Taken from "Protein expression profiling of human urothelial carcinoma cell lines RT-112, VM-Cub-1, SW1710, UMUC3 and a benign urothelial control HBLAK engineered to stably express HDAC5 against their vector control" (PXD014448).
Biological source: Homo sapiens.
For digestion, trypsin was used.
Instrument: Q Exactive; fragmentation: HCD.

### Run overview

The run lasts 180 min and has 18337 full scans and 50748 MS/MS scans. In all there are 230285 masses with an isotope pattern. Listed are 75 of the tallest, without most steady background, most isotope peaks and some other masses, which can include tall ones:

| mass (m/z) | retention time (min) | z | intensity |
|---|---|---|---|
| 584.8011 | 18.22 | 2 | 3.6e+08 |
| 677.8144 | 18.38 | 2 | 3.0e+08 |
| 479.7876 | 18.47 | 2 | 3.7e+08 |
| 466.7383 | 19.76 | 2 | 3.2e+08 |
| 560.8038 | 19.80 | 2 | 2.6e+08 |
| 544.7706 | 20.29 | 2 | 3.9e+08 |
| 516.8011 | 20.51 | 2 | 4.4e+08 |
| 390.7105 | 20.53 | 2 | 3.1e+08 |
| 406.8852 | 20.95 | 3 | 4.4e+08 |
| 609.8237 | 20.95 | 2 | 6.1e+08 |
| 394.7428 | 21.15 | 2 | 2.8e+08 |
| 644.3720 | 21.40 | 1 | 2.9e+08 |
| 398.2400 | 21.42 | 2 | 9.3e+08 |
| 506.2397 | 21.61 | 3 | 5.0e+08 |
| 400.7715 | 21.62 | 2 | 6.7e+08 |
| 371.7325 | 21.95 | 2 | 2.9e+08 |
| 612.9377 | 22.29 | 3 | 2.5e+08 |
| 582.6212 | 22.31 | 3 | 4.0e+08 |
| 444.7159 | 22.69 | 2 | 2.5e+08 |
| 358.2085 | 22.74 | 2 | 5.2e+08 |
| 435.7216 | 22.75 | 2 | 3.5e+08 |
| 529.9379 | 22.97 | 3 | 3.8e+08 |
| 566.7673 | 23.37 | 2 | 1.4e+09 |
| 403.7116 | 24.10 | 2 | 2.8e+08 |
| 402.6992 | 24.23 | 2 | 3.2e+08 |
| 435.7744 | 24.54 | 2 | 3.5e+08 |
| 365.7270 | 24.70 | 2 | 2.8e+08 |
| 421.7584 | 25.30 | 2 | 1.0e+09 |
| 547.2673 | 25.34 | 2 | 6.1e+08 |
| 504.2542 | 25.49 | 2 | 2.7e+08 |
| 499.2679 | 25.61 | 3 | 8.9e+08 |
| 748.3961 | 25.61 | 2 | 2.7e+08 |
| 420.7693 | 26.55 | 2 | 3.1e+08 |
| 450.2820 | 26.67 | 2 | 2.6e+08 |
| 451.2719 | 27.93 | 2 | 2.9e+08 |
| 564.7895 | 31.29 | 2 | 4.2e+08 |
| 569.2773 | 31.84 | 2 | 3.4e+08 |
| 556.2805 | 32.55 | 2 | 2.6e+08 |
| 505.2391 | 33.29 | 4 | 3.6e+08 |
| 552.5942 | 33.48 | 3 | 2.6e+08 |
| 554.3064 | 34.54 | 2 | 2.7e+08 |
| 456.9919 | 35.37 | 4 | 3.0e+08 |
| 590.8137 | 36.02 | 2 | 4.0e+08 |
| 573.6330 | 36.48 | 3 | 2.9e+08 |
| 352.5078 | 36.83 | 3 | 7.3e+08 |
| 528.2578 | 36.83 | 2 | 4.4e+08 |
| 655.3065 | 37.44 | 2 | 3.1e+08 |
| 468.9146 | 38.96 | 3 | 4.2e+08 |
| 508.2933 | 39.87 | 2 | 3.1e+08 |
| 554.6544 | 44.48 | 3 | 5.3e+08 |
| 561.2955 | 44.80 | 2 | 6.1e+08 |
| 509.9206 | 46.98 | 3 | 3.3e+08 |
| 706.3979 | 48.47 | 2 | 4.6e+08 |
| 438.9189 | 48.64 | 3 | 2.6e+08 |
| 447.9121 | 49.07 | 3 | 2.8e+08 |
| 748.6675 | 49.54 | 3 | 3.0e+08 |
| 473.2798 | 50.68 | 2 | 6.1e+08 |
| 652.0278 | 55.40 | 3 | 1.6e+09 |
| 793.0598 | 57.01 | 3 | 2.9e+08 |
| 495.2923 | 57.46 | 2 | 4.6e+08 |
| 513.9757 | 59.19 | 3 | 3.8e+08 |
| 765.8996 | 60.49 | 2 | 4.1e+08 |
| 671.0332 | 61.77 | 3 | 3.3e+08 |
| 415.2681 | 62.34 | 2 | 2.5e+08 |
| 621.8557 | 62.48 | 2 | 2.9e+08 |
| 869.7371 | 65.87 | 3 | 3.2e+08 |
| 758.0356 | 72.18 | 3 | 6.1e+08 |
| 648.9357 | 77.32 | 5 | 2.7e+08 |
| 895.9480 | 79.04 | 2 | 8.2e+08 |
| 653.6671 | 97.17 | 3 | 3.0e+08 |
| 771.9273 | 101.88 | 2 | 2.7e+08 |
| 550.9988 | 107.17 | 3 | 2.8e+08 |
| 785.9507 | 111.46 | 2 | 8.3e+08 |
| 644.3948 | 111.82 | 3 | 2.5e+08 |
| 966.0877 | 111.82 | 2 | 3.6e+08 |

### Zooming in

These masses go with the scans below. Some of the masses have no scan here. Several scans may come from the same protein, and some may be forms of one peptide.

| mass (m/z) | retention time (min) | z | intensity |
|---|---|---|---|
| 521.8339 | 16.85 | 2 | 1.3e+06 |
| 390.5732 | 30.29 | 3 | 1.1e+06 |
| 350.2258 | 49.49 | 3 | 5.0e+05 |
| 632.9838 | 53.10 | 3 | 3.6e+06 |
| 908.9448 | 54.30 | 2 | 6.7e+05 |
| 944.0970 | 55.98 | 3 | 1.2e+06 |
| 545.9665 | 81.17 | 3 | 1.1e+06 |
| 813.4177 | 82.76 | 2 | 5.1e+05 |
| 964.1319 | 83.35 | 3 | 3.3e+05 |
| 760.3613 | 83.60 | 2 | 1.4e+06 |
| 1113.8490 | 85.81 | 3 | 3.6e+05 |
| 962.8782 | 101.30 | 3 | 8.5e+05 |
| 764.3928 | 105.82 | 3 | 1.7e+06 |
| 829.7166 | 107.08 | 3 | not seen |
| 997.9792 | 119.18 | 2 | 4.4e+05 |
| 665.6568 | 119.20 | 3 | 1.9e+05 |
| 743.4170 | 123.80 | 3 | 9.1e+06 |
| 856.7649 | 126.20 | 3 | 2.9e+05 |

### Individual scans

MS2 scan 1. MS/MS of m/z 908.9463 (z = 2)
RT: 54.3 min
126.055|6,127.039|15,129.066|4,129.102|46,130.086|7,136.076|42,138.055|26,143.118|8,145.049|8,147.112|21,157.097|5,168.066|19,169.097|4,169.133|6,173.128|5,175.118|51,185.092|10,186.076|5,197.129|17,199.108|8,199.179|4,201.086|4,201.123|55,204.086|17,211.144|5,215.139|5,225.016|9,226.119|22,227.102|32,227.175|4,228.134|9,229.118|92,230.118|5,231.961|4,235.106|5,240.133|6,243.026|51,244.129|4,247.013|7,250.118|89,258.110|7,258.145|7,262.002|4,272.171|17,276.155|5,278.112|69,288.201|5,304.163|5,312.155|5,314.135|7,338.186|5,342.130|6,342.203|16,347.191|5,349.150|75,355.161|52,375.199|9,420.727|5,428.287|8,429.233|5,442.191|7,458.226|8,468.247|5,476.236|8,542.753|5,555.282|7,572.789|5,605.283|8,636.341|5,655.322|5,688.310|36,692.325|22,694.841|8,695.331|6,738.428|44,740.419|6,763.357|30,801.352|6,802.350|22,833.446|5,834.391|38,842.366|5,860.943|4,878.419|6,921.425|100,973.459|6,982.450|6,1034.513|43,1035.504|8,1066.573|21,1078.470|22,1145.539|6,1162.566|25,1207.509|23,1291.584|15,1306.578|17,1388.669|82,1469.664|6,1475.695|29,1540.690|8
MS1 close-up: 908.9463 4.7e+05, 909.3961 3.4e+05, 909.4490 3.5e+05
Fragment annotation: y1 = 175.118; a2 = 201.123; b2 = 229.118; y2 = 304.163; SPE internal = 314.135; b3 = 342.203; PEQ internal = 355.161; y3 = 375.199; b4 = 429.233; SPEQ internal = 442.191; EQLS internal = 458.226; PEQL internal = 468.247; y11-H2O++ = 572.789; y5 = 605.283; b6 = 655.322; y6 = 692.325; y13++ = 694.841; y7 = 763.357; y8 = 834.391; y9 = 921.425; y10 = 1034.513; y11-NH3 = 1145.539; y11 = 1162.566; y13 = 1388.669; y14 = 1475.695
Top candidate: VEISPEQLSAASTEAER
Probability: 99%
From: Lys-63-specific deubiquitinase BRCC36 (BRCC3, P46736)

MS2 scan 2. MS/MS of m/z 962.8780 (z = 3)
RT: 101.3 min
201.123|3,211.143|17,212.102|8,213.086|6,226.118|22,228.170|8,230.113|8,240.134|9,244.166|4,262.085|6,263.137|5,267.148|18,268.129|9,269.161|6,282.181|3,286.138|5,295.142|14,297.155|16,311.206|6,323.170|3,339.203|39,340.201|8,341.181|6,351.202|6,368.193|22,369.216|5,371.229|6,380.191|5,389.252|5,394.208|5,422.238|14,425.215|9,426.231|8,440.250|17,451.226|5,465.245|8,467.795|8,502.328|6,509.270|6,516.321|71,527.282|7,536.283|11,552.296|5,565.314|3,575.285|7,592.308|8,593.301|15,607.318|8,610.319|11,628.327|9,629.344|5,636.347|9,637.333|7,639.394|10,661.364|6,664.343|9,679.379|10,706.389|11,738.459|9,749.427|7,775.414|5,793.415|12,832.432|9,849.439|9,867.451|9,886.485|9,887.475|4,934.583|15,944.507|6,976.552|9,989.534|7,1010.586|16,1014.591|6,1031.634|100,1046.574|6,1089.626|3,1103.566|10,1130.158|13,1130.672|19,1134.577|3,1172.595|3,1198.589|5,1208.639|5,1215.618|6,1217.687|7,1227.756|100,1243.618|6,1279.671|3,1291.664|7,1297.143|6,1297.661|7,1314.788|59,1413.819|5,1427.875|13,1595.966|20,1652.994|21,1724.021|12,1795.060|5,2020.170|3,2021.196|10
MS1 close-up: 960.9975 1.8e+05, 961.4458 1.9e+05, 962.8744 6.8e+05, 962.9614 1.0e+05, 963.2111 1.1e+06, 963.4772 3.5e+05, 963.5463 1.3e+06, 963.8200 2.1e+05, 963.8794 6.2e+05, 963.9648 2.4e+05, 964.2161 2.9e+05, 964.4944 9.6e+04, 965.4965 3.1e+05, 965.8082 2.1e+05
Fragment annotation: LS internal = 201.123; PL internal = 211.143; QT-H2O internal = 212.102; APG internal = 226.118; QT internal = 230.113; PAA internal = 240.134; b3-H2O = 268.129; PAL internal = 282.181; b3 = 286.138; AAPG internal = 297.155; PLQ internal = 339.203; TPAA internal = 341.181; PGAAA internal = 368.193; PALS internal = 369.216; y3 = 389.252; PAAPG internal = 394.208; PGAAAG internal = 425.215; SPLQ internal = 426.231; PLQT internal = 440.250; PAAPGA internal = 465.245; y8++ = 467.795; b5-H2O = 509.270; y9++ = 516.321; b5 = 527.282; b6-H2O = 610.319; b6 = 628.327; y5 = 639.394; y6 = 738.459; b9-H2O = 849.439; b9 = 867.451; y8 = 934.583; y21++ = 1010.586; y9 = 1031.634; y24++ = 1130.158; y11 = 1227.756; b15 = 1291.664; y12 = 1314.788; y13 = 1427.875; y15 = 1595.966; y16 = 1652.994; y17 = 1724.021; y18 = 1795.060; y21 = 2020.170
Top candidate: TSPLQTPAAPGAAAGPALSPVPPVVHLTLR
Probability: 99%
From: Apoptosis regulator Bcl-2 (BCL2, P10415)

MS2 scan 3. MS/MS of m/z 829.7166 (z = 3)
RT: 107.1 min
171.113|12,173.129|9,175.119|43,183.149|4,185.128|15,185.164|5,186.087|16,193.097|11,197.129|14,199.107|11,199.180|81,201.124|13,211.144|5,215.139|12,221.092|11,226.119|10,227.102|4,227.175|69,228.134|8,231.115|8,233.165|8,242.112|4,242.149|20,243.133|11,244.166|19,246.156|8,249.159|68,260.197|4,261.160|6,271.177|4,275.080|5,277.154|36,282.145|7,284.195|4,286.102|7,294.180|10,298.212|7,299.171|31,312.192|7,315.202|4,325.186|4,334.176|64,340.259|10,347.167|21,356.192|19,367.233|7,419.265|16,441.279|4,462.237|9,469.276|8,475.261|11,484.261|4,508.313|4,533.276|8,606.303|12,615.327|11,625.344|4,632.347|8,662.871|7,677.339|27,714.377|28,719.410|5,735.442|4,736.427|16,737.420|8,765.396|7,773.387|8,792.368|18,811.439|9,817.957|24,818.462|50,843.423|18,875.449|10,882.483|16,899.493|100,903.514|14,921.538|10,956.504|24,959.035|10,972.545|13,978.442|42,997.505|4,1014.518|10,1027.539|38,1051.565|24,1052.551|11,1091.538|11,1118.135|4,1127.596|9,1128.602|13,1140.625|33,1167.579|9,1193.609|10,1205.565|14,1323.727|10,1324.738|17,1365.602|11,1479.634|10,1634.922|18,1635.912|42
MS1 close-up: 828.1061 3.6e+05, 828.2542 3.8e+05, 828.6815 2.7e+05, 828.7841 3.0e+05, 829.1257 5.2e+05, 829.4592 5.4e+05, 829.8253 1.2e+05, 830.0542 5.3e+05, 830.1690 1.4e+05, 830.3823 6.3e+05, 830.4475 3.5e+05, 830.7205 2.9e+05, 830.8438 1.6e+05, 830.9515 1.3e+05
Fragment annotation: y1 = 175.119; a2 = 199.180; b2 = 227.175; LAG internal = 242.149; LLA internal = 298.212; b3 = 340.259; y3 = 347.167; y4 = 475.261; y5 = 606.303; y6 = 677.339; y7 = 792.368; b8-H2O = 843.423; y8 = 978.442; y9 = 1091.538; y10 = 1205.565; y11 = 1365.602; y12 = 1479.634
Top candidate: LLLAGYDDFNC(+57.02)NIWDAMKGDR
Probability: 99%
From: Guanine nucleotide-binding protein G(I)/G(S)/G(T) subunit beta-2 (GNB2, P62879)

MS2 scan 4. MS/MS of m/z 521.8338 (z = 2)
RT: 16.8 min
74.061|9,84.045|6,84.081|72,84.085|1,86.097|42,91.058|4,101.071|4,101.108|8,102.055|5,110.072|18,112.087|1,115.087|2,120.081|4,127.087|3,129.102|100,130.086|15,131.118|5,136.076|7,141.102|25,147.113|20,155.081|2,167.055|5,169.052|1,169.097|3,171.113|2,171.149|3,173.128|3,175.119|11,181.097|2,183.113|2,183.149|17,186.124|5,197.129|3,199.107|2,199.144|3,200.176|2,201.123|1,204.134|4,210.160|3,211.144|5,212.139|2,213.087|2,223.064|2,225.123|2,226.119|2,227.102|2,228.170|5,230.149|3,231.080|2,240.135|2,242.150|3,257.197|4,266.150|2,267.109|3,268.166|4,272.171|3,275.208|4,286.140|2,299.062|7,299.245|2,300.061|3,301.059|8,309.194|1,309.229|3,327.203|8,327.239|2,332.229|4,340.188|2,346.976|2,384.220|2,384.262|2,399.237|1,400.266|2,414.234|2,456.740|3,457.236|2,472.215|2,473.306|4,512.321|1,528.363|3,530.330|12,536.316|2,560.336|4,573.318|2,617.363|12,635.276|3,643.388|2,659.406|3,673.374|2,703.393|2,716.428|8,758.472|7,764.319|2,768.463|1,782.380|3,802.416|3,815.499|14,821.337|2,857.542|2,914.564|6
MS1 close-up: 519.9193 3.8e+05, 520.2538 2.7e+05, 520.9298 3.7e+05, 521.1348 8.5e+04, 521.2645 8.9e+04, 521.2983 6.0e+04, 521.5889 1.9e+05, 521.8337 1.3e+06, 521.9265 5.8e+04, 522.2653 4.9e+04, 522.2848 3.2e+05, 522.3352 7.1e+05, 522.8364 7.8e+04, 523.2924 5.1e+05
Fragment annotation: Imm-T = 74.061; Imm-K-NH3 = 84.081; a1 = 101.108; y1-H2O = 129.102; y1-NH3 = 130.086; y1 = 147.113; a2 = 200.176; b2-H2O = 210.160; b2-NH3 = 211.144; b2 = 228.170; a3 = 299.245; b3-H2O = 309.229; b3 = 327.239; y2 = 332.229; y4-H2O = 512.321; y4 = 530.330; y5 = 617.363; y6 = 716.428; y7 = 815.499; y8 = 914.564
Top candidate: KVVVSPTK(+57.02)K
Probability: 25%
From: Nucleolin (NCL, P19338), if the peptide is right

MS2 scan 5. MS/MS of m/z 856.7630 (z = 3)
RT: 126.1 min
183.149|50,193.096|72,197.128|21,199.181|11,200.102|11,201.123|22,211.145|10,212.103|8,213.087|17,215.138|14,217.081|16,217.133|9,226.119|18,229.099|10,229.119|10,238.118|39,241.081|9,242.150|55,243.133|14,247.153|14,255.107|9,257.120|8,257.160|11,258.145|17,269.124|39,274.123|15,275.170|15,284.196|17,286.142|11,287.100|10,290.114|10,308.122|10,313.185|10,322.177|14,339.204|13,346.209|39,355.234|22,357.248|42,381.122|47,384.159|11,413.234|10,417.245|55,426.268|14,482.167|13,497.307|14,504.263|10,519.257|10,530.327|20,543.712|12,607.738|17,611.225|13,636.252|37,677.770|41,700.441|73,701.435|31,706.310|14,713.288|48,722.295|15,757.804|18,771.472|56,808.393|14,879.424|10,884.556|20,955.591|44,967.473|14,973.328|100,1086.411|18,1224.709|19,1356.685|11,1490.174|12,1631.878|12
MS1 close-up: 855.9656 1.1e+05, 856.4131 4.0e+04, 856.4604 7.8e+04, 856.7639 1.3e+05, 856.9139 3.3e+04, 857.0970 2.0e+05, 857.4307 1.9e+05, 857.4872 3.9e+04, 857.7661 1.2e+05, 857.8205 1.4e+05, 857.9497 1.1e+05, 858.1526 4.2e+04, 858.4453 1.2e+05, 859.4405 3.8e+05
Fragment annotation: a1 = 193.096; AAV internal = 242.150; y2-H2O = 257.160; y2-NH3 = 258.145; y2 = 275.170; VAL internal = 284.196; AAVA internal = 313.185; y3 = 346.209; AVAL internal = 355.234; b2 = 381.122; y4 = 417.245; b3 = 482.167; y5 = 530.327; b4-H2O = 611.225; y7 = 700.441; y8 = 771.472; y9 = 884.556; y10 = 955.591; b7 = 973.328; b8 = 1086.411
Top candidate: (+57.02)-YC(+57.02)TFNDDIQGTAAVALAGLLAAQK
Probability: 85%
From: NAD-dependent malic enzyme, mitochondrial (ME2, P23368)

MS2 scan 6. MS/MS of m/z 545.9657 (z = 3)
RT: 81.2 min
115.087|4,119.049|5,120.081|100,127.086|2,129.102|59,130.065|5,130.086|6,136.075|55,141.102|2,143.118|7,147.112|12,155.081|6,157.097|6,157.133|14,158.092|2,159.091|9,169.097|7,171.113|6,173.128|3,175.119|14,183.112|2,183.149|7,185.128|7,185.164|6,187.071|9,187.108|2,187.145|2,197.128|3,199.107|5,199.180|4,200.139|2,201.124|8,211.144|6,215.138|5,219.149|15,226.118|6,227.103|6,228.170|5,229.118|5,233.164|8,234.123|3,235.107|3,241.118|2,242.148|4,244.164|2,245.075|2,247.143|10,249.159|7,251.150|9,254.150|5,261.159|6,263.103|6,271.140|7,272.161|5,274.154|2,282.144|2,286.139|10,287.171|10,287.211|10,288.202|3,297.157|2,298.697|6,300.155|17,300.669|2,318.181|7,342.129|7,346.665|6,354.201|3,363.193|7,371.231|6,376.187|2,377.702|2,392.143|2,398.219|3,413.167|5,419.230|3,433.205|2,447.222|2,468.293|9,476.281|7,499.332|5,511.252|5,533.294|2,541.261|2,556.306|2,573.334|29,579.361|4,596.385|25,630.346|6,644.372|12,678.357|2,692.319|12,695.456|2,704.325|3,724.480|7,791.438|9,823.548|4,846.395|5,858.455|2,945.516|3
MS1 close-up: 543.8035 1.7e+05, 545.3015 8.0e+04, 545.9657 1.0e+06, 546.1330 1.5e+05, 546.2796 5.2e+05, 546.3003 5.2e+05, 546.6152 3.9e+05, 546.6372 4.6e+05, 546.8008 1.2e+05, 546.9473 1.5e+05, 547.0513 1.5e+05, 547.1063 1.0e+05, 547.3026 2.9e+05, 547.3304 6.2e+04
Fragment annotation: no ion series assigned
Top candidate: not identified

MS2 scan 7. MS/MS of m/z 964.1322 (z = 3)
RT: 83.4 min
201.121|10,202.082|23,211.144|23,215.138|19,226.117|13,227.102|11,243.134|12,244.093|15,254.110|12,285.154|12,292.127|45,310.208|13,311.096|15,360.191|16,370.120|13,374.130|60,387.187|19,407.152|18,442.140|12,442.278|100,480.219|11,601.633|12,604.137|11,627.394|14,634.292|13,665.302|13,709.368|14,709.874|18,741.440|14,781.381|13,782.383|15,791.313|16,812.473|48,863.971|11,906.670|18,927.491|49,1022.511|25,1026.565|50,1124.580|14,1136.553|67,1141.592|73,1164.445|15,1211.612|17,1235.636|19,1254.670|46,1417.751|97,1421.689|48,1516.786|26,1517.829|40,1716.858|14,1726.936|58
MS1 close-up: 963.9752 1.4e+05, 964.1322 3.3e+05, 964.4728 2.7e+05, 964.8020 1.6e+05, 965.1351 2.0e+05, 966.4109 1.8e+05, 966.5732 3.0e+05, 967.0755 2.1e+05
Fragment annotation: b2 = 202.082; PL internal = 211.144; b4 = 374.130; y4 = 442.278; y6 = 627.394; y13++ = 709.368; y13++ isotope = 709.874; y7 = 741.440; y8 = 812.473; y16++ = 863.971; y9 = 927.491; y10 = 1026.565; y11-NH3 = 1124.580; y11 = 1141.592; b13 = 1164.445; y12 = 1254.670; y13 = 1417.751; y14 = 1516.786; y16 = 1726.936
Top candidate: (+57.02)-GSGDPSSSSSSGNPLVYLDVDANGKPLGR
Probability: 35%
From: Peptidyl-prolyl cis-trans isomerase F, mitochondrial (PPIF, P30405), if the peptide is right

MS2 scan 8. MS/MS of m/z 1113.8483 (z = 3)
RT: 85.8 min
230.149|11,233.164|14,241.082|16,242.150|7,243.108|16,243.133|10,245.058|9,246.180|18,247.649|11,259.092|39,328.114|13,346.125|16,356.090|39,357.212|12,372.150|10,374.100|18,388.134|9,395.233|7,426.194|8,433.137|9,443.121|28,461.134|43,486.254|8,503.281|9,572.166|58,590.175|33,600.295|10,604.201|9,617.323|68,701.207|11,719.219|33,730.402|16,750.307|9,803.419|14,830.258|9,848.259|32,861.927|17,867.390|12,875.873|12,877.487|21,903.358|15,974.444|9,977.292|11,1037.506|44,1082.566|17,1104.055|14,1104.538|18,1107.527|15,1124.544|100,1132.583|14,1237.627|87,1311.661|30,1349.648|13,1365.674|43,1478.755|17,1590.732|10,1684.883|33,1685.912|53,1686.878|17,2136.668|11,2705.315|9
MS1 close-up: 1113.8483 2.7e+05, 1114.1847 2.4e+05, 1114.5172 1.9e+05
Fragment annotation: TK internal = 230.149; EE-H2O internal = 241.082; QL internal = 242.150; NQ internal = 243.108; b2 = 245.058; y2 = 246.180; EE internal = 259.092; ESE-H2O internal = 328.114; ESE internal = 346.125; b3-H2O = 356.090; y3-H2O = 357.212; ENQ internal = 372.150; b3 = 374.100; EEE internal = 388.134; a4 = 433.137; b4-H2O = 443.121; b4 = 461.134; y4-NH3 = 486.254; y4 = 503.281; b5-H2O = 572.166; b5 = 590.175; y5-NH3 = 600.295; y5 = 617.323; b6-H2O = 701.207; b6 = 719.219; y6 = 730.402; b7-H2O = 830.258; b7 = 848.259; y7 = 877.487; b8 = 977.292; y8 = 1037.506; y9-NH3 = 1107.527; y9 = 1124.544; y19++ = 1132.583; y10 = 1237.627; y11 = 1365.674; y12 = 1478.755
Top candidate: C(+39.99)TESEEEEVTKGKENQLQLSC(+57.02)FINQEVK
Probability: 75%
From: Ubiquitin carboxyl-terminal hydrolase 14 (USP14, P54578), if the peptide is right

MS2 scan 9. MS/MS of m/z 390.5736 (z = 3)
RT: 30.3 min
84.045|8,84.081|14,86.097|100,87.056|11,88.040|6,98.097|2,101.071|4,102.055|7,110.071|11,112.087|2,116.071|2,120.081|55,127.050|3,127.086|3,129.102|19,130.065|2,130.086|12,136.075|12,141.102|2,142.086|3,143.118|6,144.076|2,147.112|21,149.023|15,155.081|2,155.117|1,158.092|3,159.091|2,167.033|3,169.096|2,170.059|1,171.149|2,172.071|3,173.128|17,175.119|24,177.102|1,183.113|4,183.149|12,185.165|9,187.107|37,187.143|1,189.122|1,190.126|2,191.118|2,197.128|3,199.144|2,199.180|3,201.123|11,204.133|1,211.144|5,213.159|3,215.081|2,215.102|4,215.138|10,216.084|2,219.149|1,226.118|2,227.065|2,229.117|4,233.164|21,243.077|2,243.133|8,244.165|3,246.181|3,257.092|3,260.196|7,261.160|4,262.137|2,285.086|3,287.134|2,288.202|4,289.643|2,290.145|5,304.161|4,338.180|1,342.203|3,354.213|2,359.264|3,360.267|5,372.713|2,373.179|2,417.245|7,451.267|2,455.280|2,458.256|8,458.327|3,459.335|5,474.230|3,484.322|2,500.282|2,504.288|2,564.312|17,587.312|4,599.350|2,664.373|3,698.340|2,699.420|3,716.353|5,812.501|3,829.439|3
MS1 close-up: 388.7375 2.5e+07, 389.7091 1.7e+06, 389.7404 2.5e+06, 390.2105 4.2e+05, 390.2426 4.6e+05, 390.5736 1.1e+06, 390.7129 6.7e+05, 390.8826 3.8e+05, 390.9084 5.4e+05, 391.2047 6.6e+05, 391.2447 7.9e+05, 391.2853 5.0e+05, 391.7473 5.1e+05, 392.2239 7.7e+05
Fragment annotation: Imm-E-H2O = 84.045; Imm-K-NH3 = 84.081; Imm-L/I = 86.097; Imm-N = 87.056; Imm-D = 88.040; Imm-E = 102.055; y1-H2O = 129.102; y1-NH3 = 130.086; y1 = 147.112; a2 = 215.138; b2 = 243.133; y4++ = 244.165; y2 = 261.160; b3 = 342.203; b4 = 455.280
Top candidate: IEVLIDIINK
Probability: 55%
Other possibilities: FIPLARPEVK - 10%
Different peptides fit this precursor.
From: Dynein axonemal heavy chain 10 (DNAH10, Q8IVF4), if the peptide is right

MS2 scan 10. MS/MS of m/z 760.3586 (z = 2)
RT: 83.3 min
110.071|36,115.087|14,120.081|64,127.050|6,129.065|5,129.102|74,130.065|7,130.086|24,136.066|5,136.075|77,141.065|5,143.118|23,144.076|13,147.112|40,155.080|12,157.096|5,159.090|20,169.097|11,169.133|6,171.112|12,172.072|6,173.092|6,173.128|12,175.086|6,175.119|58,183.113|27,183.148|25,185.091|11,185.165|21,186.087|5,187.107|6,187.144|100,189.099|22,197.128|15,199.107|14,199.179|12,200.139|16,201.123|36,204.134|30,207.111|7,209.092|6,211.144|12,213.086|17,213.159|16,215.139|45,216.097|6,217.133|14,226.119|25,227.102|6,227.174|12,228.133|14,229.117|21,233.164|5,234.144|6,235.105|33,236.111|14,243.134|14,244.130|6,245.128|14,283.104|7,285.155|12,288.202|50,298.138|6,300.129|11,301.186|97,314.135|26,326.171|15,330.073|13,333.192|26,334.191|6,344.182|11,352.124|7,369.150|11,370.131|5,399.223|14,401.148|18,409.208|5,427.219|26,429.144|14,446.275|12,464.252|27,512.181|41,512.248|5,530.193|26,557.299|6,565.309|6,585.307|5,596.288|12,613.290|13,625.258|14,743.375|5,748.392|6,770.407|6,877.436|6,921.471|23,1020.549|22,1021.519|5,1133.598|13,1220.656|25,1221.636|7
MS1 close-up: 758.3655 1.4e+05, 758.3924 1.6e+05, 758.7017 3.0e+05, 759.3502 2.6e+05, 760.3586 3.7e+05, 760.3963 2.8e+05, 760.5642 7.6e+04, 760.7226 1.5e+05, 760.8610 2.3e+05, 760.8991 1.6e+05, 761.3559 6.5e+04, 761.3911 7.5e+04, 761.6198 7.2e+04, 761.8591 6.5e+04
Fragment annotation: y1-H2O = 129.102; y1-NH3 = 130.086; Imm-Y = 136.075; y1 = 147.112; y2-NH3 = 187.107; y2 = 204.134; GQV internal = 285.155; y3 = 301.186; TLE-H2O internal = 326.171; b3 = 330.073; TLE internal = 344.182; a4 = 401.148; b4 = 429.144; y4 = 464.252; b5-H2O = 512.181; b5 = 530.193; b6-H2O = 625.258; y7 = 748.392; y8 = 877.436
Top candidate: C(+39.99)ADVTLEGQVYPGK
Probability: 70%
From: LRP chaperone MESD (MESD, Q14696), if the peptide is right

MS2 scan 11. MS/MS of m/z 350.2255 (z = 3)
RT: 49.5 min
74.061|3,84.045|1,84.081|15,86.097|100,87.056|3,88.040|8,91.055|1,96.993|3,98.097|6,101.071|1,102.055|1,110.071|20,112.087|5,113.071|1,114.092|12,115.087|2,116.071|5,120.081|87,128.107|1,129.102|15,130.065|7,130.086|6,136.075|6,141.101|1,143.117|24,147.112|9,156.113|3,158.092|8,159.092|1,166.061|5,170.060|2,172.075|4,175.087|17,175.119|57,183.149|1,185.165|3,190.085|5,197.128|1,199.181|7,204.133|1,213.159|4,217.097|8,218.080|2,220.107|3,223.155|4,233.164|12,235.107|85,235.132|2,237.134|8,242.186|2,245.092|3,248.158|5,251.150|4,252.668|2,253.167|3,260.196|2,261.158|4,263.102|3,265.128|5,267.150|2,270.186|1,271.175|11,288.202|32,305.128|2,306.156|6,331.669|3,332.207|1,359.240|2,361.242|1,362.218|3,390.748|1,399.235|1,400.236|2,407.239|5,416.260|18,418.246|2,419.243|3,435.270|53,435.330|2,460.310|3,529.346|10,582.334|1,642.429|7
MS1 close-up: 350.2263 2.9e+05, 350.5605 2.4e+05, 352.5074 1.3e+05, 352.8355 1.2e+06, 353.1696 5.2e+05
Fragment annotation: Imm-L/I = 86.097; Imm-H = 110.071; Imm-R-NH3 = 112.087; y1-NH3 = 158.092; y1 = 175.119; a2 = 185.165; b2 = 213.159; y2-NH3 = 271.175; y2 = 288.202; y3 = 359.240; y4-NH3 = 399.235; b3 = 407.239; y4 = 416.260; y5 = 529.346; y6 = 642.429
Top candidate: LVH(+57.02)IIGALR
Probability: 45%
Other possibilities: (+57.02)-LVHIIGALR - 25%
The fragments leave the site open.
From: Transmembrane protein 43 (TMEM43, Q9BTV4), if the peptide is right

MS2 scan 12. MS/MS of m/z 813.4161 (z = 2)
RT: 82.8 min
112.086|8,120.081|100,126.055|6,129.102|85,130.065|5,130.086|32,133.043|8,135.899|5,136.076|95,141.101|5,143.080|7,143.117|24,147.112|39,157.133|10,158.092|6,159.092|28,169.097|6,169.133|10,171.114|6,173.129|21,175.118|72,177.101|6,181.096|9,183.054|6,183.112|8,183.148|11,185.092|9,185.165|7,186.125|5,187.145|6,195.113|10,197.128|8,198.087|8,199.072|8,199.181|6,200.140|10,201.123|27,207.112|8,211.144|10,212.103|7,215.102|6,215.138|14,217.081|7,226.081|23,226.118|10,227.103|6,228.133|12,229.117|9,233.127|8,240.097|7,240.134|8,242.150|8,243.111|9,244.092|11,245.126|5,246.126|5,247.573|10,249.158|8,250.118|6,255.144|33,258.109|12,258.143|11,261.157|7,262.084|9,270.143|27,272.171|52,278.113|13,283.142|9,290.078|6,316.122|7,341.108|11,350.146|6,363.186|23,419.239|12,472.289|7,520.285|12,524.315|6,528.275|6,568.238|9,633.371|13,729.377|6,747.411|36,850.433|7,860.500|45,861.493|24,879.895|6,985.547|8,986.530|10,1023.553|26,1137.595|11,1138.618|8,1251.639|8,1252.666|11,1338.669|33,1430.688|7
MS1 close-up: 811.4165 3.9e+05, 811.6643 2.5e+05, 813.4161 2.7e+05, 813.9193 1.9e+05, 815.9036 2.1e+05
Fragment annotation: Imm-R-NH3 = 112.086; Imm-F = 120.081; Imm-Y = 136.076; y1-NH3 = 158.092; y1 = 175.118; y2-NH3 = 255.144; b3-H2O = 270.143; y2 = 272.171; SNN internal = 316.122; y3 = 419.239; y4 = 520.285; y5 = 633.371; y6 = 747.411; y7 = 860.500; y8 = 1023.553; y9 = 1137.595; y10 = 1251.639; y11 = 1338.669
Top candidate: SSISNNYLNLTFPR
Probability: 95%
From: [F-actin]-monooxygenase MICAL2 (MICAL2, O94851)

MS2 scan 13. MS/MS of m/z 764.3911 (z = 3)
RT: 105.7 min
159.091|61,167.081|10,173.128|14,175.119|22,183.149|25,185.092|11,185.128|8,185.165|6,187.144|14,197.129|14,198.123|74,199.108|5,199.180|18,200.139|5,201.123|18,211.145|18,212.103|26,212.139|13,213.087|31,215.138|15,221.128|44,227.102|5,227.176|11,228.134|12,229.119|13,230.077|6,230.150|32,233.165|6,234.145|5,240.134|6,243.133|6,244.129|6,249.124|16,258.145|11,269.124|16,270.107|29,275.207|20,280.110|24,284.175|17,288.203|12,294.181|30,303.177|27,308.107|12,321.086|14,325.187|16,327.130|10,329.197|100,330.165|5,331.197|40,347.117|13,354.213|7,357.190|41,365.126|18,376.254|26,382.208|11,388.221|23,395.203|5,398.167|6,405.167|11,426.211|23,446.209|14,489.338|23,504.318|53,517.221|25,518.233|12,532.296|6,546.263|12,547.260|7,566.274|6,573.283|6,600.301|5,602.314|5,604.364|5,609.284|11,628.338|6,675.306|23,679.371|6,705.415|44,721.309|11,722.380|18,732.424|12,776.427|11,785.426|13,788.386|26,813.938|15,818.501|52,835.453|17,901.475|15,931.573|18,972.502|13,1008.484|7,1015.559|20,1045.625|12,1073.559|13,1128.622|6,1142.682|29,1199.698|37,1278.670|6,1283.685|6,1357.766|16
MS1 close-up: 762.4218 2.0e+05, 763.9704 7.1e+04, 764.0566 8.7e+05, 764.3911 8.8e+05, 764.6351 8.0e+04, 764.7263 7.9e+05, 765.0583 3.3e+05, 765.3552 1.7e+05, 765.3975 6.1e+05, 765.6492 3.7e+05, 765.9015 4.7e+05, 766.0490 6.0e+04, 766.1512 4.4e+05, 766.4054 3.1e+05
Fragment annotation: y1 = 175.119; b2-H2O = 212.139; b2 = 230.150; y2 = 303.177; b8-H2O++ = 446.209; y4 = 546.263; b6 = 602.314; y5 = 675.306; y6 = 788.386; y7 = 901.475; b9 = 1008.484; y9 = 1073.559; y11 = 1283.685
Top candidate: TKDSGLFC(+57.02)VPLTALLEQDQR
Probability: 90%
From: Rho GTPase-activating protein 18 (ARHGAP18, Q8N392)

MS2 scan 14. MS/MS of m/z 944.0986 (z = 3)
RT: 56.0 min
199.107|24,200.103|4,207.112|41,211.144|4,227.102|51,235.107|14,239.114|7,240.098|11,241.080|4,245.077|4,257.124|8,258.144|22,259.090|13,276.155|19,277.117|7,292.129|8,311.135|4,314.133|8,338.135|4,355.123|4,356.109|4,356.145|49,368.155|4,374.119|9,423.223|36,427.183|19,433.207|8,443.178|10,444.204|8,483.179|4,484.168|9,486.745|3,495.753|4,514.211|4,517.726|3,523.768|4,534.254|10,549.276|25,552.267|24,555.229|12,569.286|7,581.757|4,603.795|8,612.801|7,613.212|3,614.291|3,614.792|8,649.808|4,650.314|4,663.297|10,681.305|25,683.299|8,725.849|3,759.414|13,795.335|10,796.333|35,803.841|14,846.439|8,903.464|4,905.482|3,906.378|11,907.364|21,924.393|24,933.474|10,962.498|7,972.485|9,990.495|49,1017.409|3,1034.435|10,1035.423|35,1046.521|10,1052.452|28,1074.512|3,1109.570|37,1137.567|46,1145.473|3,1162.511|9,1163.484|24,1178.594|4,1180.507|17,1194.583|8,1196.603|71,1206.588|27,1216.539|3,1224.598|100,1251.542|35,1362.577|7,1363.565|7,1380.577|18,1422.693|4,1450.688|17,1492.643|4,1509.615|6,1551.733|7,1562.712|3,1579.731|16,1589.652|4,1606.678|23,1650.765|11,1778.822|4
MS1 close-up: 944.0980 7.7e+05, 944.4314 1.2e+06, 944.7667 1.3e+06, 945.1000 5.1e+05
Fragment annotation: PE-CO internal = 199.107; AQ internal = 200.103; a2 = 207.112; PL internal = 211.144; PE internal = 227.102; b2 = 235.107; EE-H2O internal = 241.080; DE internal = 245.077; QQ internal = 257.124; y2-H2O = 258.144; EE internal = 259.090; y2 = 276.155; EF internal = 277.117; b3 = 292.129; SPE internal = 314.133; PEE-H2O internal = 338.135; DEE-H2O internal = 356.109; PEE internal = 356.145; DEE internal = 374.119; y3 = 423.223; PEEA internal = 427.183; SPEE internal = 443.178; b10-H2O++ = 486.745; b10++ = 495.753; y8-H2O++ = 517.726; y4-H2O = 534.254; b5 = 549.276; y4 = 552.267; b11++ = 569.286; y9-H2O++ = 581.757; b12-H2O++ = 603.795; b12++ = 612.801; y5-H2O = 663.297; y5 = 681.305; PEEAQQ internal = 683.299; b14++ = 725.849; b7 = 759.414; y13-NH3++ = 795.335; y6 = 796.333; y13++ = 803.841; b8 = 846.439; a9 = 905.482; y7-H2O = 906.378; y7-NH3 = 907.364; y7 = 924.393; b9 = 933.474; a10 = 962.498; b10-H2O = 972.485; b10 = 990.495; y8-H2O = 1034.435; y8-NH3 = 1035.423; y8 = 1052.452; a11 = 1109.570; b11 = 1137.567; y9-H2O = 1162.511; y9-NH3 = 1163.484; y9 = 1180.507; a12 = 1196.603; b12-H2O = 1206.588; b12 = 1224.598; y10 = 1251.542; y11-H2O = 1362.577; y11-NH3 = 1363.565; y11 = 1380.577; a14 = 1422.693; b14 = 1450.688; y12 = 1509.615; a15 = 1551.733; b15-NH3 = 1562.712; b15 = 1579.731; y13-NH3 = 1589.652; y13 = 1606.678; b16 = 1650.765; b17 = 1778.822
Top candidate: SFGTRPLSSGFSPEEAQQQDEEFEK
Probability: 99%
From: 182 kDa tankyrase-1-binding protein (TNKS1BP1, Q9C0C2)

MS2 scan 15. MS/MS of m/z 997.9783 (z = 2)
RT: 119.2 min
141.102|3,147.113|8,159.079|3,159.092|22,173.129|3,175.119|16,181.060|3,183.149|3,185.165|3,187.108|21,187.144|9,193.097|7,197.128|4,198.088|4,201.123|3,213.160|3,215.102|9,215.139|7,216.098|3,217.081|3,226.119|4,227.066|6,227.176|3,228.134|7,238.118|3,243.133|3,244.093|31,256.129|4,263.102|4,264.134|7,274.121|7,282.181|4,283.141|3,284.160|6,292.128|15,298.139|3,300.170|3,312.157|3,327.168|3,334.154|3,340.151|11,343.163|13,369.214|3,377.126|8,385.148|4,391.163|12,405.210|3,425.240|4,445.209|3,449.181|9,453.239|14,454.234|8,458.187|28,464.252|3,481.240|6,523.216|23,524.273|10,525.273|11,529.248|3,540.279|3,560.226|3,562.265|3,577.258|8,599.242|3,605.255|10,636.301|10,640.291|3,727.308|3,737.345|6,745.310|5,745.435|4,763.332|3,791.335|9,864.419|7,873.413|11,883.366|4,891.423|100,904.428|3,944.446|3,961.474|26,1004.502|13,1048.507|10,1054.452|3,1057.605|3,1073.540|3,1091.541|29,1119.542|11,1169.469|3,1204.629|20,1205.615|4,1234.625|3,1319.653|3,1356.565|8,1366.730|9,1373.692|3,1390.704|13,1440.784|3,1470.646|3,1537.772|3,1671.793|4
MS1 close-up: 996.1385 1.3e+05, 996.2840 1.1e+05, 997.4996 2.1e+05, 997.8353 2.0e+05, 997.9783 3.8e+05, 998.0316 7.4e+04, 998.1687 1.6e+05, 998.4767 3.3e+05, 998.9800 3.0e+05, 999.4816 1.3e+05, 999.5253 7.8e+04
Fragment annotation: y1 = 147.113; Imm-W = 159.092; IS-CO internal = 173.129; a2 = 187.108; TL-CO internal = 187.144; TL-H2O internal = 197.128; IS internal = 201.123; b2 = 215.102; TL internal = 215.139; QD-CO internal = 216.098; SE internal = 217.081; VQ internal = 228.134; PGT-H2O internal = 238.118; QD internal = 244.093; PGT internal = 256.129; DF internal = 263.102; LC(+57.02) internal = 274.121; WI internal = 300.170; FW internal = 334.154; b3 = 343.163; LPGT internal = 369.214; QDF internal = 391.163; DFW internal = 449.181; b4 = 458.187; y4 = 523.216; DFWI internal = 562.265; a5 = 577.258; b5 = 605.255; y5 = 636.301; y6 = 737.345; b6 = 791.335; y8-H2O = 873.413; y8 = 891.423; b7 = 904.428; y9 = 1004.502; y10-H2O = 1073.540; y10 = 1091.541; y11 = 1204.629; y12-NH3 = 1373.692; y12 = 1390.704; y13 = 1537.772
Top candidate: DVQDFWISLPGTLC(+57.02)SEK
Probability: 99%
From: Glypican-1 (GPC1, P35052)

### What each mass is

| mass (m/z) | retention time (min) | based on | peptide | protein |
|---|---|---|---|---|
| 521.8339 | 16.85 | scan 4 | KVVVSPTK(+57.02)K (only a guess) | NCL, if the peptide is right |
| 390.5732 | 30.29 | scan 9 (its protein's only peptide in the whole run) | IEVLIDIINK (uncertain) | DNAH10, if the peptide is right (rests on one peptide) |
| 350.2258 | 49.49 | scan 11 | LVH(+57.02)IIGALR (only a guess) | TMEM43, if the peptide is right |
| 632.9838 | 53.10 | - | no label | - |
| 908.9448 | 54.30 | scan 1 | VEISPEQLSAASTEAER | BRCC3 |
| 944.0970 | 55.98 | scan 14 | SFGTRPLSSGFSPEEAQQQDEEFEK | TNKS1BP1 |
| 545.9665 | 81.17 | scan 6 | no label | - |
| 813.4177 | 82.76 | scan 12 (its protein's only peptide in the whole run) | SSISNNYLNLTFPR | MICAL2 (rests on one peptide) |
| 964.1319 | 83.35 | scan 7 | (+57.02)-GSGDPSSSSSSGNPLVYLDVDANGKPLGR (only a guess) | PPIF, if the peptide is right |
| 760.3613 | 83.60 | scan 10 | C(+39.99)ADVTLEGQVYPGK (uncertain) | MESD, if the peptide is right |
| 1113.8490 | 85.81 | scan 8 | C(+39.99)TESEEEEVTKGKENQLQLSC(+57.02)FINQEVK (uncertain) | USP14, if the peptide is right |
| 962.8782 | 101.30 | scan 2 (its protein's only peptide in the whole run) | TSPLQTPAAPGAAAGPALSPVPPVVHLTLR | BCL2 (rests on one peptide) |
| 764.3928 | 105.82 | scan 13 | TKDSGLFC(+57.02)VPLTALLEQDQR | ARHGAP18 |
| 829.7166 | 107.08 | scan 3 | LLLAGYDDFNC(+57.02)NIWDAMKGDR | GNB2 |
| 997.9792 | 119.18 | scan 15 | DVQDFWISLPGTLC(+57.02)SEK | GPC1 |
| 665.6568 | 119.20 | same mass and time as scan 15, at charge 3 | DVQDFWISLPGTLC(+57.02)SEK | GPC1 |
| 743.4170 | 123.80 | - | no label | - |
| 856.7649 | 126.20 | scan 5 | (+57.02)-YC(+57.02)TFNDDIQGTAAVALAGLLAAQK | ME2 |